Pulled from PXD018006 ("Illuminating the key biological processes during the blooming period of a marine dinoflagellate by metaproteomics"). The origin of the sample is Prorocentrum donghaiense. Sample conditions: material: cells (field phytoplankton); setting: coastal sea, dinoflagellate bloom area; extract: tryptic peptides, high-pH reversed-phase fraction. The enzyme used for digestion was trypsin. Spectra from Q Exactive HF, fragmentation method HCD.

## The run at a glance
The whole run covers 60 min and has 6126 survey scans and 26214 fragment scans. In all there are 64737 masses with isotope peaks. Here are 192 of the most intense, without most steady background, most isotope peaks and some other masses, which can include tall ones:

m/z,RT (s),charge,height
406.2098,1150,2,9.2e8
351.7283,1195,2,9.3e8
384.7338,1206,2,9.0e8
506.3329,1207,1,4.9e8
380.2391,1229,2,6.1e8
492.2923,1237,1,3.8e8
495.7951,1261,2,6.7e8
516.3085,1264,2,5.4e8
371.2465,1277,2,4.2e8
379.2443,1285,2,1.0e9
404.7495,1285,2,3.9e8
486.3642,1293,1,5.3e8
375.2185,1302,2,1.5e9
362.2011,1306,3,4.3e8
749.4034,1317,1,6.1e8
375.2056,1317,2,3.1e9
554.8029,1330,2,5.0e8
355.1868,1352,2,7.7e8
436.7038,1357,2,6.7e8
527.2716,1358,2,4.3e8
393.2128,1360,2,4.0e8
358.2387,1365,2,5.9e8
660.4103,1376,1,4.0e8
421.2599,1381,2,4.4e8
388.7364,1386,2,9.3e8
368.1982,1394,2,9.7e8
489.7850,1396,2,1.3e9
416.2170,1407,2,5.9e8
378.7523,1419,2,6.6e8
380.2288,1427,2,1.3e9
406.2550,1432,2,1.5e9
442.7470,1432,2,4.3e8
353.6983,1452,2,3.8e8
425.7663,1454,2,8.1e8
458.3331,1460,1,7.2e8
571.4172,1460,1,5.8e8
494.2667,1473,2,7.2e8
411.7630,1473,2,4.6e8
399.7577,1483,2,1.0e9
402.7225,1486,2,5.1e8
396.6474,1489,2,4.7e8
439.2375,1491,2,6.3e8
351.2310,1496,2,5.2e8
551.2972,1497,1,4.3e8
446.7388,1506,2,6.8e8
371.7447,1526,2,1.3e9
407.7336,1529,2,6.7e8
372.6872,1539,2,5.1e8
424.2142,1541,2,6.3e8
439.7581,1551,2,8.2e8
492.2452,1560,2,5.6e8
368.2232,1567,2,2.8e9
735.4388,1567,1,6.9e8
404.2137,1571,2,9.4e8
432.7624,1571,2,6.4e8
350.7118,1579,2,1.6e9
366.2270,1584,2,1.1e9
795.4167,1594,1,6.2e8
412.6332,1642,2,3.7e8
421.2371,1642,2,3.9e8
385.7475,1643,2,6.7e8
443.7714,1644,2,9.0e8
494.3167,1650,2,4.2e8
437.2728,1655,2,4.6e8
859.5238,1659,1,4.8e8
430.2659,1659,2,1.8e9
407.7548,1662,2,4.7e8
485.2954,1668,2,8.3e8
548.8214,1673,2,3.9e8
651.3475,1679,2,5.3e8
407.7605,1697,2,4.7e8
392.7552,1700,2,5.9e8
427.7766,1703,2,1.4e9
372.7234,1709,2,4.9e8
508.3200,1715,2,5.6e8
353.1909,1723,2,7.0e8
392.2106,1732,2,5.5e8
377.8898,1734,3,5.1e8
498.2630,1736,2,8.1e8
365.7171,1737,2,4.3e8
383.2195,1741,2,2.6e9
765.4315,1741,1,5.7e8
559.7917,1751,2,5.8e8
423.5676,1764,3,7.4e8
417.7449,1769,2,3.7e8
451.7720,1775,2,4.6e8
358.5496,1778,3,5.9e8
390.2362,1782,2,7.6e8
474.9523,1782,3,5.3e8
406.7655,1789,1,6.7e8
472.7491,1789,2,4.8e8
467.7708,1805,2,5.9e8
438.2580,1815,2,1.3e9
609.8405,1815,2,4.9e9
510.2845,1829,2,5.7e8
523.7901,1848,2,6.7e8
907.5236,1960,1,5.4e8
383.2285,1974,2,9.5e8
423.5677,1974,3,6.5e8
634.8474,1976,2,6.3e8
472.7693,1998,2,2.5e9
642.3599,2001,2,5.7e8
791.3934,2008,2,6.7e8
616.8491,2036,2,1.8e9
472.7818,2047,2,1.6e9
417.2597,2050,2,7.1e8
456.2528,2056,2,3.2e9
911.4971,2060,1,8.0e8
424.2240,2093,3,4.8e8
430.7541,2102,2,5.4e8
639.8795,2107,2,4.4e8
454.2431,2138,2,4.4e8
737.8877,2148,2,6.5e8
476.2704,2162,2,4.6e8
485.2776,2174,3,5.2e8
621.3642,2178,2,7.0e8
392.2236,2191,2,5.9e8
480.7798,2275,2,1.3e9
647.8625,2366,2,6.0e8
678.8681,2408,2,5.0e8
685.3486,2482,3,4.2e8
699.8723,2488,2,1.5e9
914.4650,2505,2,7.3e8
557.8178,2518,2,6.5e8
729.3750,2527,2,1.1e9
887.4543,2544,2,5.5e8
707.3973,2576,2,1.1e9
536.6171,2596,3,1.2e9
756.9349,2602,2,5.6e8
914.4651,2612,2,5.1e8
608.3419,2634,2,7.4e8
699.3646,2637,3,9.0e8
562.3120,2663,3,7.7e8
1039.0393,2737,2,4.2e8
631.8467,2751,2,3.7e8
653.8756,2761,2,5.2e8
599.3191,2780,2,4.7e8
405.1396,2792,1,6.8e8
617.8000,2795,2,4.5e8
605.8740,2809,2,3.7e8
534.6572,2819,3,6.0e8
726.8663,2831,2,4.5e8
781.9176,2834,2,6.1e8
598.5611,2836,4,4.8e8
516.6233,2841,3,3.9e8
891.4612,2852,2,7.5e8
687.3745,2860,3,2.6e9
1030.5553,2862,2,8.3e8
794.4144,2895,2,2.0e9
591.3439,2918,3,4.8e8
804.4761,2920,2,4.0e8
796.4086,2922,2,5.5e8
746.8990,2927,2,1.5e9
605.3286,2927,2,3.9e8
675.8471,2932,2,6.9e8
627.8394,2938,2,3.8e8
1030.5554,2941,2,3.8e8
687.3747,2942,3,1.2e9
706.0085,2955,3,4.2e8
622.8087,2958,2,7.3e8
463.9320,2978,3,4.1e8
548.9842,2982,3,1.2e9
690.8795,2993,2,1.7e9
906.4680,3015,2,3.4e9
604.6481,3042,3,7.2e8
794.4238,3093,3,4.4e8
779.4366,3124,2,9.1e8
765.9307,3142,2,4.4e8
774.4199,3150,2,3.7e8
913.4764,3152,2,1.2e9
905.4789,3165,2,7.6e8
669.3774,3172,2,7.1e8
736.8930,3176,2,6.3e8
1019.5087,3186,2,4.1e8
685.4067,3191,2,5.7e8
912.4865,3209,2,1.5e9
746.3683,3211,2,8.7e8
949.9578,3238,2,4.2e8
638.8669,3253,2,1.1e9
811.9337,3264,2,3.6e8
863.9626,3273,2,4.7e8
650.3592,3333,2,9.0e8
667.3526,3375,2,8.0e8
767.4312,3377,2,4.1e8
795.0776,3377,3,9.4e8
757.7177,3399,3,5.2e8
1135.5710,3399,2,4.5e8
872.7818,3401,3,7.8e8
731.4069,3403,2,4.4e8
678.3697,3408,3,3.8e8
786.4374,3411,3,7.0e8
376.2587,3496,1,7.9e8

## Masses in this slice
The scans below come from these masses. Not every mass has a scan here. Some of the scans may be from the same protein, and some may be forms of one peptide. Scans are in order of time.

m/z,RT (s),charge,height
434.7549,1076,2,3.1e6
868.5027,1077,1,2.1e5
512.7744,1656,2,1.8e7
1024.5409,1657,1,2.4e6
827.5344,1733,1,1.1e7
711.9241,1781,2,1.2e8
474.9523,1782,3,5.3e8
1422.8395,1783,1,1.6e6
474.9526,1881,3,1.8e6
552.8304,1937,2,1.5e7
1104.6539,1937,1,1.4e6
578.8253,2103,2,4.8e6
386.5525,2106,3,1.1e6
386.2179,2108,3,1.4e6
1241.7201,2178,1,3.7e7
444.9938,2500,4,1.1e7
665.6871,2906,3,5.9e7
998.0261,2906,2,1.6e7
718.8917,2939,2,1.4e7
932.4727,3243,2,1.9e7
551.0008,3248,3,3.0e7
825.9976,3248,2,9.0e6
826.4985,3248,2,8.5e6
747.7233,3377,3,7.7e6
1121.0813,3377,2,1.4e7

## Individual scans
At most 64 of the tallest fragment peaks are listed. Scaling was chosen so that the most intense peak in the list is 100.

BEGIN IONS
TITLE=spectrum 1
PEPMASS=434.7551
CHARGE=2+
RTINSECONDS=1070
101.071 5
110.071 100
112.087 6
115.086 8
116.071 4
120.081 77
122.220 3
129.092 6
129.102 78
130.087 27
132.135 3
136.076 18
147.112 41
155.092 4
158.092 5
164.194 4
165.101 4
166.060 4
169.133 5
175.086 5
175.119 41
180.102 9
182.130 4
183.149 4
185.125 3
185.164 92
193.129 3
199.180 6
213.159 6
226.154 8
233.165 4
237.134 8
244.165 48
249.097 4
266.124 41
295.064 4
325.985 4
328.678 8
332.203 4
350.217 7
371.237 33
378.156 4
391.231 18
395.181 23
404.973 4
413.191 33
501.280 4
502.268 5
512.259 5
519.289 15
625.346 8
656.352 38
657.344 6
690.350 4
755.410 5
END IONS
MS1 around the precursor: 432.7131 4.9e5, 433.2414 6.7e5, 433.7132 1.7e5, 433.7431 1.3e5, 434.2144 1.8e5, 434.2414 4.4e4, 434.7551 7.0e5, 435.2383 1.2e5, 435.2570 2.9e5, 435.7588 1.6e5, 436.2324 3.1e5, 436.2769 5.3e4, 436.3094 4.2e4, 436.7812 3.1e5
Annotated peaks: {"y1": 147.112, "y2": 244.165, "y3": 391.231, "y4": 519.289, "y5": 656.352, "y5^2+": 328.678, "y6": 755.410, "b2": 213.159, "b3": 350.217, "b5": 625.346, "y1-18": 129.102, "y1-17": 130.087, "y2-18": 226.154, "y4-18": 501.280, "y4-17": 502.268, "b3-18": 332.203, "a2": 185.164, "int(VH)": 237.134, "int(HQ)": 266.124, "int(HQF)": 413.191, "int(VHQF)": 512.259, "immonium Q": 101.071, "immonium H": 110.071, "immonium F": 120.081}
What it could be:
1. LVHQFPK (prob. 99%)

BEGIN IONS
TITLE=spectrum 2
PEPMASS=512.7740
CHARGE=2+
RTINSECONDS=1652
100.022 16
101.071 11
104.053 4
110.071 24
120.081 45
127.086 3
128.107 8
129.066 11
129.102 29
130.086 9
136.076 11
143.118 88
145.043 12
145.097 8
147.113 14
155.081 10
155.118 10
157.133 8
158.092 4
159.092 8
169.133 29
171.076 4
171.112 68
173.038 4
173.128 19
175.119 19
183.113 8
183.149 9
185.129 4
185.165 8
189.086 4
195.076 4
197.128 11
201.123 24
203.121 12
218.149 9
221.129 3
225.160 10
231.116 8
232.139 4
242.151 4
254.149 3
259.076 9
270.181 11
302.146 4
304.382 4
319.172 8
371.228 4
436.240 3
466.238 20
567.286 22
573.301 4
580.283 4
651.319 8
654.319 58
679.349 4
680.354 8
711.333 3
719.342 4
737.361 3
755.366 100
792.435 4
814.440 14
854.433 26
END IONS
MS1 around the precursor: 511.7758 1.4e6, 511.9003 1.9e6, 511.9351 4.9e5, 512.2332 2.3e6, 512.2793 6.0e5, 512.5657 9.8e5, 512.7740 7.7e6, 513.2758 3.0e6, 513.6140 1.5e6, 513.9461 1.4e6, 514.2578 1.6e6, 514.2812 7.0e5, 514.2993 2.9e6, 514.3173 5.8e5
Annotated peaks: {"y1": 175.119, "y2": 232.139, "y3": 319.172, "y4": 466.238, "y5": 567.286, "y6": 654.319, "y7": 755.366, "y8": 854.433, "b2": 171.112, "b3": 270.181, "b4": 371.228, "y1-17": 158.092, "y3-17": 302.146, "y7-18": 737.361, "a2": 143.118, "int(TS-18)": 171.076, "int(VT-28)": 173.128, "int(VT-18)": 183.113, "int(TS)": 189.086, "int(VT)": 201.123, "immonium F": 120.081}
What it could be:
1. GLVTSTFSGR (prob. 99%)

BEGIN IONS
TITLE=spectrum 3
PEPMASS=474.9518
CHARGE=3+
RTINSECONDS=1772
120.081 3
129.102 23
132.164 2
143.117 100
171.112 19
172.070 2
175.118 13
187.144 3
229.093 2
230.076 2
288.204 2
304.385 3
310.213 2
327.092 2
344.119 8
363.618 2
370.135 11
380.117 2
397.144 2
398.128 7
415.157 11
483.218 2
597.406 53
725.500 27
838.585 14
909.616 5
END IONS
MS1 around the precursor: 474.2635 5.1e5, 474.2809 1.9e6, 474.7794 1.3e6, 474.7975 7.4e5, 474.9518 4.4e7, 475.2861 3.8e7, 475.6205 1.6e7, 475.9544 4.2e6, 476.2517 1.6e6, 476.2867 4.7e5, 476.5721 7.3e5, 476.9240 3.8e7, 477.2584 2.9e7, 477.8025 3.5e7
Annotated peaks: {"y1": 175.118, "y2": 288.204, "y5": 597.406, "y6": 725.500, "y7": 838.585, "y8": 909.616, "b2": 171.112, "a2": 143.117, "int(GN)": 172.070, "int(GGN)": 229.093, "int(ND)": 230.076, "int(PLV)": 310.213, "int(GGND)": 344.119}
What it could be:
1. AVGGNDAIKPLVIR (prob. 99%)

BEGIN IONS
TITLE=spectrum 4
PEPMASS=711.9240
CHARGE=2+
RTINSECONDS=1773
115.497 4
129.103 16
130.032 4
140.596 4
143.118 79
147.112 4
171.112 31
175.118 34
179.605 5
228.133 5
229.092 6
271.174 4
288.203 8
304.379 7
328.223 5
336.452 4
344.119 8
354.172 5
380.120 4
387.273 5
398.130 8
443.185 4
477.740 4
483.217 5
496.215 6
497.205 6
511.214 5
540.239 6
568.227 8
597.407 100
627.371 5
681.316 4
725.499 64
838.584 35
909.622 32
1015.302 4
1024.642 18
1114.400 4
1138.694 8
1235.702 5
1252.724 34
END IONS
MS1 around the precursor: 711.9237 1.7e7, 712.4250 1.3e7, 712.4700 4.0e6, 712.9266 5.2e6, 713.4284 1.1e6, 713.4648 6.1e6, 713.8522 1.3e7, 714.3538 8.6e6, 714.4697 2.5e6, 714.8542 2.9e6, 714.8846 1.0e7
The same neutral mass as scan 3, in a different charge state and at about the same time. Shared peaks include scan 3's b2, y1, y2, y5, y6, y7 and y8.
Annotated peaks: {"y1": 175.118, "y2": 288.203, "y3": 387.273, "y5": 597.407, "y6": 725.499, "y7": 838.584, "y8": 909.622, "y9": 1024.642, "y10": 1138.694, "y12": 1252.724, "b2": 171.112, "b3": 228.133, "y2-17": 271.174, "y12-17": 1235.702, "b6-18": 496.215, "b6-17": 497.205, "b7-17": 568.227, "b8-17": 681.316, "a2": 143.118, "int(GGN)": 229.092, "int(GGND)": 344.119}
What it could be:
1. AVGGNDAIKPLVIR (prob. 99%)

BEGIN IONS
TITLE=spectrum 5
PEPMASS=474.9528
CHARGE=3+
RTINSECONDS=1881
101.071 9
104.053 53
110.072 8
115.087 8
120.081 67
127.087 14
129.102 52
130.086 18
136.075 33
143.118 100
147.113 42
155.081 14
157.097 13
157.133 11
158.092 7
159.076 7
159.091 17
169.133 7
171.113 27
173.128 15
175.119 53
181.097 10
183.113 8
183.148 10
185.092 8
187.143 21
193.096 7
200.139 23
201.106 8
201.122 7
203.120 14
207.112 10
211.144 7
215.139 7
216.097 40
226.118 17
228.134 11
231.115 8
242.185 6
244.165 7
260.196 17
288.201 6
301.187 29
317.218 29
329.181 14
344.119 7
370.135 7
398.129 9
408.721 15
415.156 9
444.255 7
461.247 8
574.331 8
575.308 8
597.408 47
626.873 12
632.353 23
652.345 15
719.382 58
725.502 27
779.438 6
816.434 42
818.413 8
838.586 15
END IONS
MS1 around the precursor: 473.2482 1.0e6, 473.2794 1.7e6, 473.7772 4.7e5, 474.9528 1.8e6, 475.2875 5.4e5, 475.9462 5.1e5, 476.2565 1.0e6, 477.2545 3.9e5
The same precursor as scan 3, but 2 min later. Shared peaks include scan 3's b2, y1, y2, y5, y6 and y7.
Annotated peaks: {"y1": 175.119, "y2": 288.201, "y5": 597.408, "y6": 725.502, "y7": 838.586, "y12^2+": 626.873, "b2": 171.113, "b3": 228.134, "y1-17": 158.092, "a2": 143.118, "a3": 200.139, "int(GGND)": 344.119}
What it could be:
1. AVGGNDAIKPLVIR (prob. 99%)

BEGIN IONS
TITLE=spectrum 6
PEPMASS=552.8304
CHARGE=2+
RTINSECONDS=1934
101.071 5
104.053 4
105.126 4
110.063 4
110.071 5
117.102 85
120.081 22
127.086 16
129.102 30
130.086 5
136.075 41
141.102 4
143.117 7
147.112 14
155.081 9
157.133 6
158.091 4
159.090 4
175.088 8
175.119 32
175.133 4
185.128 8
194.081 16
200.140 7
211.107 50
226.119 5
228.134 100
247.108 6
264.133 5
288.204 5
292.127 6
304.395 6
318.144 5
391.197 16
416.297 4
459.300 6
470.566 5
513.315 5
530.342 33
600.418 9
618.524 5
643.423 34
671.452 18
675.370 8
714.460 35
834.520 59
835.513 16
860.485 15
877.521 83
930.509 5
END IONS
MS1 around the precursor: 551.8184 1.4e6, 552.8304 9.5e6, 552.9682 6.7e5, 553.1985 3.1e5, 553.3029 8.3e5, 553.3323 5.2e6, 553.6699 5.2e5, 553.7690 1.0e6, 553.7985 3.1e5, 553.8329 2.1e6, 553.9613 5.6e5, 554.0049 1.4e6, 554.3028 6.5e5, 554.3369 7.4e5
Annotated peaks: {"y1": 175.119, "y2": 288.204, "y3": 459.300, "y4": 530.342, "y5": 643.423, "y6": 714.460, "y7": 877.521, "b2": 228.134, "b3": 391.197, "y1-17": 158.091, "y4-17": 513.315, "y7-17": 860.485, "b2-17": 211.107, "a2": 200.140, "int(AL-28)": 157.133, "int(AL)": 185.128, "int(QY-28)": 264.133, "int(QY)": 292.127, "immonium Q": 101.071, "immonium Y": 136.075}
What it could be:
1. VQYALAK[Carbamyl]IR (prob. 85%)

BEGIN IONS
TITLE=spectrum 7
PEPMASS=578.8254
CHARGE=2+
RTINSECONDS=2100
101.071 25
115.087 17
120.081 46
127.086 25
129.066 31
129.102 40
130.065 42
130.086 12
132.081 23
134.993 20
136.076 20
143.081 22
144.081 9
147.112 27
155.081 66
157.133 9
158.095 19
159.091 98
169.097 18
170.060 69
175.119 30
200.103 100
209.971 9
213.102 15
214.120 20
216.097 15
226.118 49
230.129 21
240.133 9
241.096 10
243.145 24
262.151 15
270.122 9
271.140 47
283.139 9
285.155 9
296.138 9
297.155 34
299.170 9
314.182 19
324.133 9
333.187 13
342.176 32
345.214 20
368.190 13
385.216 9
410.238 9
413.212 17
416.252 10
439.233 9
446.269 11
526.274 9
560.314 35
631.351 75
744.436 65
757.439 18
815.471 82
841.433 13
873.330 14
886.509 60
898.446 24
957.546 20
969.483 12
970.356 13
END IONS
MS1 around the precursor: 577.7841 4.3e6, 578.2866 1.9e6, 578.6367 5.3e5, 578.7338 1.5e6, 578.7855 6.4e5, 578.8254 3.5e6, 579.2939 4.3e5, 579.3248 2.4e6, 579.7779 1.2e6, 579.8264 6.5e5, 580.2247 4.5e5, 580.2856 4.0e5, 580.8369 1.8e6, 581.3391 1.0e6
Annotated peaks: {"y1": 175.119, "y2": 262.151, "y3": 333.187, "y4": 446.269, "y5": 560.314, "y6": 631.351, "y7": 744.436, "y8": 815.471, "y9": 886.509, "y10": 957.546, "b2": 129.066, "b3": 200.103, "b4": 271.140, "b5": 342.176, "b6": 413.212, "a2": 101.071, "a4": 243.145, "a5": 314.182, "a6": 385.216, "int(AAA)": 214.120, "int(AAAA)": 285.155, "int(LAN)": 299.170}
What it could be:
1. GAAAAALANLASR (prob. 99%)

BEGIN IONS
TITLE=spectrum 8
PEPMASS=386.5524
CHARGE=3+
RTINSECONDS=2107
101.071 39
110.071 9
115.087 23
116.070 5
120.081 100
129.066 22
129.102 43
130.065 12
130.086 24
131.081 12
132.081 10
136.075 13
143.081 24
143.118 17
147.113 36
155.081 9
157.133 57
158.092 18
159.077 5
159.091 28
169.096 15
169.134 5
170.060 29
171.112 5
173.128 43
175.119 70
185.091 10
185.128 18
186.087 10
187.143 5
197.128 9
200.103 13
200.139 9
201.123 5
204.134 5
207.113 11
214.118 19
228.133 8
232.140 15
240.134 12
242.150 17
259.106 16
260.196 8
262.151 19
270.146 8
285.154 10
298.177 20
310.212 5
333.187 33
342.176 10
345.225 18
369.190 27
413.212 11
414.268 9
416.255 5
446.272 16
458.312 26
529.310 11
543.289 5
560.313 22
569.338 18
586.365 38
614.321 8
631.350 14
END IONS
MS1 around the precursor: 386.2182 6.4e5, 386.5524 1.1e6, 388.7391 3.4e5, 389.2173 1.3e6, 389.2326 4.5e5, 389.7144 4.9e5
Annotated peaks: {"y1": 175.119, "y2": 262.151, "y3": 333.187, "y4": 446.272, "y5": 560.313, "y6": 631.350, "b2": 129.066, "b3": 200.103, "b5": 342.176, "b6": 413.212, "y1-17": 158.092, "y5-17": 543.289, "y6-17": 614.321, "a2": 101.071, "int(AAA)": 214.118, "int(AAAA)": 285.154}
What it could be:
1. GAAAAALANLASR via the M+1 peak (prob. 99%)

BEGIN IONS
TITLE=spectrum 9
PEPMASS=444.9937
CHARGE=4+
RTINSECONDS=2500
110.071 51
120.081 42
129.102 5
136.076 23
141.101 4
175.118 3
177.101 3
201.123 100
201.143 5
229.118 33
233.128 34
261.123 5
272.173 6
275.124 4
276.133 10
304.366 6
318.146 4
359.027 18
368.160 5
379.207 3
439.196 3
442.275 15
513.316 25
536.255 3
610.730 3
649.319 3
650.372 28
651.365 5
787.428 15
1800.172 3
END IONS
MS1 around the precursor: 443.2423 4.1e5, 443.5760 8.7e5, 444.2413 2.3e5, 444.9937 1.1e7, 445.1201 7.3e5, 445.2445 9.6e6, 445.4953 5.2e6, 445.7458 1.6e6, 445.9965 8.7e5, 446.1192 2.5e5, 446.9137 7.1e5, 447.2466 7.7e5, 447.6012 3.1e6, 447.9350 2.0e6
Annotated peaks: {"y1": 175.118, "y2": 272.173, "y4": 442.275, "y5": 513.316, "y6": 650.372, "y7": 787.428, "b2": 229.118, "a2": 201.123, "int(PY-28)": 233.128, "int(PY)": 261.123, "int(HH)": 275.124, "int(GFA)": 276.133, "int(PYG)": 318.146, "int(YGF)": 368.160, "int(HAGL)": 379.207, "int(YGFA)": 439.196, "immonium H": 110.071, "immonium F": 120.081, "immonium Y": 136.076}
What it could be:
1. DLLPYGFAIHHAGLPR (prob. 90%)

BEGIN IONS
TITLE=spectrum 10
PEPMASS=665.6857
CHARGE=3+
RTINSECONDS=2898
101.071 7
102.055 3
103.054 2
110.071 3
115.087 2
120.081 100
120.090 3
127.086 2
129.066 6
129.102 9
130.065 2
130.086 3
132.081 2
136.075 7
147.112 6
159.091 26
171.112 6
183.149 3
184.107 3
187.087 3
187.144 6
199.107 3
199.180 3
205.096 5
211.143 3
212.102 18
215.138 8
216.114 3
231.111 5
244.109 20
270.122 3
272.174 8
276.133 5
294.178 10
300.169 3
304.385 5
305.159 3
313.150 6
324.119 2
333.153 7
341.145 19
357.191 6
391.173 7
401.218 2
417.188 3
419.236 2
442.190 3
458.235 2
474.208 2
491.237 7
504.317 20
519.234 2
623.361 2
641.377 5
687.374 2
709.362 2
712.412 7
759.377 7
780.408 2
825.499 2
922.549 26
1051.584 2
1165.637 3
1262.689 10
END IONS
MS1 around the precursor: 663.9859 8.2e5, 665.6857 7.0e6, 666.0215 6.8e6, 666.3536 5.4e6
Annotated peaks: {"y1": 147.112, "y2": 294.178, "y4": 504.317, "y5": 641.377, "y6": 712.412, "y7": 825.499, "y8": 922.549, "y9": 1051.584, "y10": 1165.637, "y11": 1262.689, "b2": 129.066, "b3": 276.133, "b4": 333.153, "b5": 519.234, "y1-18": 129.102, "y1-17": 130.086, "a2": 101.071, "a4": 305.159, "a5": 491.237, "int(TP-28)": 171.112, "int(PI-28)": 183.149, "int(PN-28)": 184.107, "int(IT-28)": 187.144, "int(TP)": 199.107, "int(FG)": 205.096, "int(PI)": 211.143, "int(PN)": 212.102, "int(IT)": 215.138, "int(GW-28)": 216.114, "int(GW)": 244.109, "int(WI-28)": 272.174, "int(WI)": 300.169, "int(TPN)": 313.150, "int(PNE)": 341.145, "int(GWI)": 357.191, "int(FGW)": 391.173, "int(WIT)": 401.218, "int(PIAH)": 419.236, "int(TPNE)": 442.190, "immonium E": 102.055, "immonium H": 110.071, "immonium F": 120.081, "immonium W": 159.091}
What it could be:
1. GAFGWITPNEPIAHPLFK (prob. 99%)

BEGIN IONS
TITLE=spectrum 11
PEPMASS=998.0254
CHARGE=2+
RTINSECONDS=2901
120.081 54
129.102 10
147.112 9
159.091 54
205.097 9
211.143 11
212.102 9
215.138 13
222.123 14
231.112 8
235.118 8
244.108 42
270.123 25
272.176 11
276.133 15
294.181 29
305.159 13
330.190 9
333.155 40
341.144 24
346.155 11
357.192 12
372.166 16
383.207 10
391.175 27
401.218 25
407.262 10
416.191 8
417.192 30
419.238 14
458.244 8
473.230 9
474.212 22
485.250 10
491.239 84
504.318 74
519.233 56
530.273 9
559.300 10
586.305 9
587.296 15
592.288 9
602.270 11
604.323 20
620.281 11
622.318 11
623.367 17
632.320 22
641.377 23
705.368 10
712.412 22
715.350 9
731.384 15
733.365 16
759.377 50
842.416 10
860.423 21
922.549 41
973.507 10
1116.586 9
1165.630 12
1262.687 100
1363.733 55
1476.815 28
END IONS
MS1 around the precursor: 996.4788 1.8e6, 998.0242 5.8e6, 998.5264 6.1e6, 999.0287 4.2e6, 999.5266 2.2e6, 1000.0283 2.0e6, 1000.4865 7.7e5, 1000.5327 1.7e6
The same neutral mass as scan 10, in a different charge state and at about the same time. Recurring here: scan 10's y1, y2, y4, y5, y6, y8, y10 and y11.
Annotated peaks: {"y1": 147.112, "y2": 294.181, "y3": 407.262, "y4": 504.318, "y5": 641.377, "y6": 712.412, "y8": 922.549, "y10": 1165.630, "y11": 1262.687, "y12": 1363.733, "y13": 1476.815, "b3": 276.133, "b4": 333.155, "b5": 519.233, "b6": 632.320, "b7": 733.365, "y1-18": 129.102, "b7-18": 715.350, "a4": 305.159, "a5": 491.239, "a6": 604.323, "a7": 705.368, "int(FG)": 205.097, "int(PI)": 211.143, "int(PN)": 212.102, "int(IT)": 215.138, "int(HP)": 235.118, "int(GW)": 244.108, "int(PNE)": 341.144, "int(GWI)": 357.192, "int(WIT-18)": 383.207, "int(FGW)": 391.175, "int(WIT)": 401.218, "int(PIAH)": 419.238, "int(PNEPIA)": 622.318, "immonium F": 120.081, "immonium W": 159.091}
What it could be:
1. GAFGWITPNEPIAHPLFK (prob. 99%)

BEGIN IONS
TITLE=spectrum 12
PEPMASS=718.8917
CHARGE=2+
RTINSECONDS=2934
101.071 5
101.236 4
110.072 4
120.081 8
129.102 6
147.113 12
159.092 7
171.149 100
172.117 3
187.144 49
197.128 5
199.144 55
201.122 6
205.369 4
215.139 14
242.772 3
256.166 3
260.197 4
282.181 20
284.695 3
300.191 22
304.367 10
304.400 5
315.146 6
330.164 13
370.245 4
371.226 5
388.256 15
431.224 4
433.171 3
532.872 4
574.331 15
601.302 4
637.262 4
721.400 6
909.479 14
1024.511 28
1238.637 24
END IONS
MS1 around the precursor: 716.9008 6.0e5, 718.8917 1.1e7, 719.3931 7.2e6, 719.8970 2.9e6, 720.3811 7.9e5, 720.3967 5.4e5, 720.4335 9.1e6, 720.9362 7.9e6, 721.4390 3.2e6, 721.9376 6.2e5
Annotated peaks: {"y1": 147.113, "y2": 260.197, "y3": 388.256, "y4": 574.331, "y5": 721.400, "y7": 909.479, "y8": 1024.511, "y10": 1238.637, "b2": 199.144, "b3": 300.191, "y1-18": 129.102, "y3-18": 370.245, "y3-17": 371.226, "b3-18": 282.181, "a2": 171.149, "int(TL-28)": 187.144, "int(TL-18)": 197.128, "int(VT)": 201.122, "int(TL)": 215.139, "int(WQ)": 315.146, "int(TLD)": 330.164, "immonium Q": 101.071, "immonium F": 120.081, "immonium W": 159.092}
What it could be:
1. VVTLDTSFWQLK (prob. 99%)

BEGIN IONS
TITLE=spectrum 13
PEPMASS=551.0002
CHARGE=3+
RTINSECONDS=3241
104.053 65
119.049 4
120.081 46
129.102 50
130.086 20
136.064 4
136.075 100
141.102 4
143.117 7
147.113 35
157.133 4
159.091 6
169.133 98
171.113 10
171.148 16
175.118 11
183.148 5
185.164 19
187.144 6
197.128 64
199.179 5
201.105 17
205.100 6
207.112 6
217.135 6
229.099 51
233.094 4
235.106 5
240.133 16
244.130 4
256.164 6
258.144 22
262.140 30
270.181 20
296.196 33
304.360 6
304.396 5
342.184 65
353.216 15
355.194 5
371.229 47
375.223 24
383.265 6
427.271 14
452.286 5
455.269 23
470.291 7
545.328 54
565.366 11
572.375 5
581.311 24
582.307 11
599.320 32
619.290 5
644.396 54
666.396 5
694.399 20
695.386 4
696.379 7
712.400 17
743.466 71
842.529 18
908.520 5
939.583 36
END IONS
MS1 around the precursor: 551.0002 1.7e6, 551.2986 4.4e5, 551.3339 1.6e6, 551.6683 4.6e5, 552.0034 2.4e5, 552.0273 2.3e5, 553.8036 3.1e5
Annotated peaks: {"y1": 147.113, "y2": 262.140, "y3": 375.223, "y5": 545.328, "y6": 644.396, "y7": 743.466, "y8": 842.529, "y9": 939.583, "y9^2+": 470.291, "b2": 258.144, "b3": 355.194, "b5": 599.320, "b6": 712.400, "b8": 908.520, "y1-18": 129.102, "y1-17": 130.086, "y2-18": 244.130, "b2-18": 240.133, "b4-17^2+": 235.106, "b5-18": 581.311, "b6-18": 694.399, "b6-17": 695.386, "int(GL-28)": 143.117, "int(PV-28)": 169.133, "int(GL)": 171.113, "int(PV)": 197.128, "int(PM-28)": 201.105, "int(PM)": 229.099, "int(VVG)": 256.164, "int(VGL)": 270.181, "int(PVV)": 296.196, "int(PML)": 342.184, "int(VGLL)": 383.265, "int(PVVVG)": 452.286, "int(PMLI)": 455.269, "int(PVVVGL)": 565.366, "immonium M": 104.053}
What it could be:
1. EKPMLIPVVVGLLDK (prob. 99%)

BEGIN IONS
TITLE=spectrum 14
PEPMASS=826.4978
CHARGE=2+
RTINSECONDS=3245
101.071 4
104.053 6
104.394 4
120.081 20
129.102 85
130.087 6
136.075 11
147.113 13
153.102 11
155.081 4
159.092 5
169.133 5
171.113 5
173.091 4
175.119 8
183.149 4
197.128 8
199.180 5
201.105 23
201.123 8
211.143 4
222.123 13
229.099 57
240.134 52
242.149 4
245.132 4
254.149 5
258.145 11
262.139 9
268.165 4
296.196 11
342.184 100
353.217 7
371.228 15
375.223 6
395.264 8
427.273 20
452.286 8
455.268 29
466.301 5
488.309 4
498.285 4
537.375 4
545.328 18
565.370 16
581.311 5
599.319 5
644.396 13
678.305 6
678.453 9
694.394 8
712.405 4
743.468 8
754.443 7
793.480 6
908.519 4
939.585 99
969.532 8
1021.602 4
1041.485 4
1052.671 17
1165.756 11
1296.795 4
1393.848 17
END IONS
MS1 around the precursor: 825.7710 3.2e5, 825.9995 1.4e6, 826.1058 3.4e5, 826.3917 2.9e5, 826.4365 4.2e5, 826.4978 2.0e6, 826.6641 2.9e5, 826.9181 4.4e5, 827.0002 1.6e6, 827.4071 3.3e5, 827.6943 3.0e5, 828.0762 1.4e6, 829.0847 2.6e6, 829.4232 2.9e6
Annotated peaks: {"y1": 147.113, "y2": 262.139, "y3": 375.223, "y4": 488.309, "y5": 545.328, "y6": 644.396, "y7": 743.468, "y9": 939.585, "y10": 1052.671, "y11": 1165.756, "y12": 1296.795, "y13": 1393.848, "b2": 258.145, "b5": 599.319, "b6": 712.405, "b8": 908.519, "y1-18": 129.102, "y1-17": 130.087, "b2-18": 240.134, "b5-18": 581.311, "b6-18": 694.394, "int(PVV)": 296.196, "int(PML)": 342.184, "int(PVVV)": 395.264, "int(PVVVG)": 452.286, "int(PMLI)": 455.268, "int(PVVVGL)": 565.370, "immonium M": 104.053}
What it could be:
1. EKPMLIPVVVGLLDK via the M+1 peak (prob. 99%)

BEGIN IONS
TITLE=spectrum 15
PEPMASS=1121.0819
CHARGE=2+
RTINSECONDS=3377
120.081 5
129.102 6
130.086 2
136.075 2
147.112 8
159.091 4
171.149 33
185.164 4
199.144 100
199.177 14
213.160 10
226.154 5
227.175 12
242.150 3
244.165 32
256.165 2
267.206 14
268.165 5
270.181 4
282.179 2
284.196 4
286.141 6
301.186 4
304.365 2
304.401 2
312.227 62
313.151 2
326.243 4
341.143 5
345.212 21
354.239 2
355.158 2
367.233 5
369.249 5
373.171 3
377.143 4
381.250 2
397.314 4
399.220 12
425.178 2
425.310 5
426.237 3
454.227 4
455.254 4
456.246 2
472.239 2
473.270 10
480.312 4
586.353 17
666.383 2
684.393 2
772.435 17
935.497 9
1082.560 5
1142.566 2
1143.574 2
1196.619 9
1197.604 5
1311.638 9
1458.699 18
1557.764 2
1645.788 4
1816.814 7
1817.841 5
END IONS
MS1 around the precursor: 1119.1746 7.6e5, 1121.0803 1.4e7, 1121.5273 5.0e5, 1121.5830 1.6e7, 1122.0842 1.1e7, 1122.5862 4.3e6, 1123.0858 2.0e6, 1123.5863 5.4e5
Annotated peaks: {"y1": 147.112, "y2": 244.165, "y3": 345.212, "y4": 473.270, "y5": 586.353, "y6": 772.435, "y7": 935.497, "y8": 1082.560, "y9": 1196.619, "y10": 1311.638, "y11": 1458.699, "y12": 1557.764, "b2": 199.144, "b3": 312.227, "b4": 425.310, "b7": 684.393, "y1-18": 129.102, "y1-17": 130.086, "y2-18": 226.154, "y4-18": 455.254, "y4-17": 456.246, "b7-18": 666.383, "b11-17": 1142.566, "a2": 171.149, "a4": 397.314, "int(VL-28)": 185.164, "int(VL)": 213.160, "int(LL)": 227.175, "int(LQ)": 242.150, "int(LLG)": 284.196, "int(LGD)": 286.141, "int(VLL)": 326.243, "int(LGDS)": 373.171, "int(FDN)": 377.143, "int(LLGD)": 399.220, "int(NFY)": 425.178, "immonium F": 120.081, "immonium Y": 136.075, "immonium W": 159.091, "b11-17 13C": 1143.574}
What it could be:
1. VVLLGDSVFDNFYWLQTPK (prob. 99%)

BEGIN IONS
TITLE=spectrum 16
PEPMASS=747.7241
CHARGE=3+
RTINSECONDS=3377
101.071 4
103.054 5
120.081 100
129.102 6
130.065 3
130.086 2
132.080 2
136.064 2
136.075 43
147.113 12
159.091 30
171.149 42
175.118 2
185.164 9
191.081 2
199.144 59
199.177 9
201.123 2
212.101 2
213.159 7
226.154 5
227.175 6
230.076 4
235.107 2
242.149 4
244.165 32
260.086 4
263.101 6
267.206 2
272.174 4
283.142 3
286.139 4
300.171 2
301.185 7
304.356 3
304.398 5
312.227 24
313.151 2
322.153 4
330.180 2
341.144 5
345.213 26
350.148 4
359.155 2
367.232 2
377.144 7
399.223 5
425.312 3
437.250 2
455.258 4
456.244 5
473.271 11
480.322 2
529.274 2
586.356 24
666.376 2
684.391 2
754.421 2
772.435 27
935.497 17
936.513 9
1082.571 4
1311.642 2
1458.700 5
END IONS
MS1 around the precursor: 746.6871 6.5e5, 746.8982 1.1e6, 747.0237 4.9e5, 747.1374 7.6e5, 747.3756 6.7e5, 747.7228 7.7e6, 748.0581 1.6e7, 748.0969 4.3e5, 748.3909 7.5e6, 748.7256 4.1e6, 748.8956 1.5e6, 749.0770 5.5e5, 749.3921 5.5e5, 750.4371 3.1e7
Same neutral mass as scan 15, at another charge and at about the same time. Shared peaks include scan 15's y3, y4, y5, y6, y7, y8, y10 and y11.
Annotated peaks: {"y1": 147.113, "y2": 244.165, "y3": 345.213, "y4": 473.271, "y5": 586.356, "y6": 772.435, "y7": 935.497, "y8": 1082.571, "y10": 1311.642, "y11": 1458.700, "b2": 199.144, "b3": 312.227, "b4": 425.312, "b7": 684.391, "y1-18": 129.102, "y1-17": 130.086, "y2-18": 226.154, "y4-18": 455.258, "y4-17": 456.244, "y6-18": 754.421, "b7-18": 666.376, "a2": 171.149, "int(VL-28)": 185.164, "int(VL)": 213.159, "int(LL)": 227.175, "int(DN)": 230.076, "int(FD-28)": 235.107, "int(LQ)": 242.149, "int(GDS)": 260.086, "int(FD)": 263.101, "int(WL-28)": 272.174, "int(LGD)": 286.139, "int(WL)": 300.171, "int(YW-28)": 322.153, "int(YW)": 350.148, "int(GDSV)": 359.155, "int(FDN)": 377.144, "int(LLGD)": 399.223, "int(WLQT)": 529.274, "immonium Q": 101.071, "immonium F": 120.081, "immonium Y": 136.075, "immonium W": 159.091}
What it could be:
1. VVLLGDSVFDNFYWLQTPK (prob. 99%)

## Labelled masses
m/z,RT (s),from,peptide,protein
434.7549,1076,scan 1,LVHQFPK,Uncharacterized protein (A0ABN9YCA1)
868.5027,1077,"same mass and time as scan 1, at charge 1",LVHQFPK,Uncharacterized protein (A0ABN9YCA1)
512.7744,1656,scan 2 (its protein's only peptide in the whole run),GLVTSTFSGR,Kringle domain-containing protein (A0ABN9VN80) (rests on one peptide)
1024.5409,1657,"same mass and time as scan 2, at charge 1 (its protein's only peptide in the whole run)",GLVTSTFSGR,Kringle domain-containing protein (A0ABN9VN80) (rests on one peptide)
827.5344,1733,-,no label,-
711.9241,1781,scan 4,AVGGNDAIKPLVIR,"Succinate--CoA ligase [ADP-forming] subunit beta, mitochondrial (A0ABN9VWU7)"
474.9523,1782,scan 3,AVGGNDAIKPLVIR,"Succinate--CoA ligase [ADP-forming] subunit beta, mitochondrial (A0ABN9VWU7)"
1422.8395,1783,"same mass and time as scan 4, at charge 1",AVGGNDAIKPLVIR,"Succinate--CoA ligase [ADP-forming] subunit beta, mitochondrial (A0ABN9VWU7)"
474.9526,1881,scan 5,AVGGNDAIKPLVIR,"Succinate--CoA ligase [ADP-forming] subunit beta, mitochondrial (A0ABN9VWU7)"
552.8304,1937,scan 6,VQYALAK[Carbamyl]IR,Small ribosomal subunit protein uS4 N-terminal domain-containing protein (A0ABN9Y6P8)
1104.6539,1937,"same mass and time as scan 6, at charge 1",VQYALAK[Carbamyl]IR,Small ribosomal subunit protein uS4 N-terminal domain-containing protein (A0ABN9Y6P8)
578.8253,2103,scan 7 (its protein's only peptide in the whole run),GAAAAALANLASR,Armadillo repeat-containing protein 8 (A0ABN9RJ24) (rests on one peptide)
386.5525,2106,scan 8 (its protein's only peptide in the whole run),GAAAAALANLASR via the M+1 peak,Armadillo repeat-containing protein 8 (A0ABN9RJ24) (rests on one peptide)
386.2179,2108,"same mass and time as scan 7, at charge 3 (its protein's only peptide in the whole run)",GAAAAALANLASR,Armadillo repeat-containing protein 8 (A0ABN9RJ24) (rests on one peptide)
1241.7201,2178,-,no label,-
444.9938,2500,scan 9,DLLPYGFAIHHAGLPR,Uncharacterized protein (A0ABN9YCA1)
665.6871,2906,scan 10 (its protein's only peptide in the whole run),GAFGWITPNEPIAHPLFK,Uncharacterized protein (A0ABN9VWL9) (rests on one peptide)
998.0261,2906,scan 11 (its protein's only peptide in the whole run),GAFGWITPNEPIAHPLFK,Uncharacterized protein (A0ABN9VWL9) (rests on one peptide)
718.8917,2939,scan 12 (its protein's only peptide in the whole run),VVTLDTSFWQLK,Uncharacterized protein (A0ABN9Y521) (rests on one peptide)
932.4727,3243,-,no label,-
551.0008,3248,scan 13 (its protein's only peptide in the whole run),EKPMLIPVVVGLLDK,Aminopeptidase N (A0ABN9XZG9) (rests on one peptide)
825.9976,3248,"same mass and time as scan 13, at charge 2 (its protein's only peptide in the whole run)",EKPMLIPVVVGLLDK,Aminopeptidase N (A0ABN9XZG9) (rests on one peptide)
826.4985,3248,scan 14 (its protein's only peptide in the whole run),EKPMLIPVVVGLLDK via the M+1 peak,Aminopeptidase N (A0ABN9XZG9) (rests on one peptide)
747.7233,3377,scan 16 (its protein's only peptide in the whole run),VVLLGDSVFDNFYWLQTPK,SGNH hydrolase-type esterase domain-containing protein (A0ABN9UCI3) (rests on one peptide)
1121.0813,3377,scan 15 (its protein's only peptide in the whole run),VVLLGDSVFDNFYWLQTPK,SGNH hydrolase-type esterase domain-containing protein (A0ABN9UCI3) (rests on one peptide)

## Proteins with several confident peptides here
- Scans 1 and 9: 2 peptides of Uncharacterized protein (PCOR1329_LOCUS83561, A0ABN9YCA1, Prorocentrum cordatum). These scans cover residues 812-827 and 1213-1219 of its 2172 residues.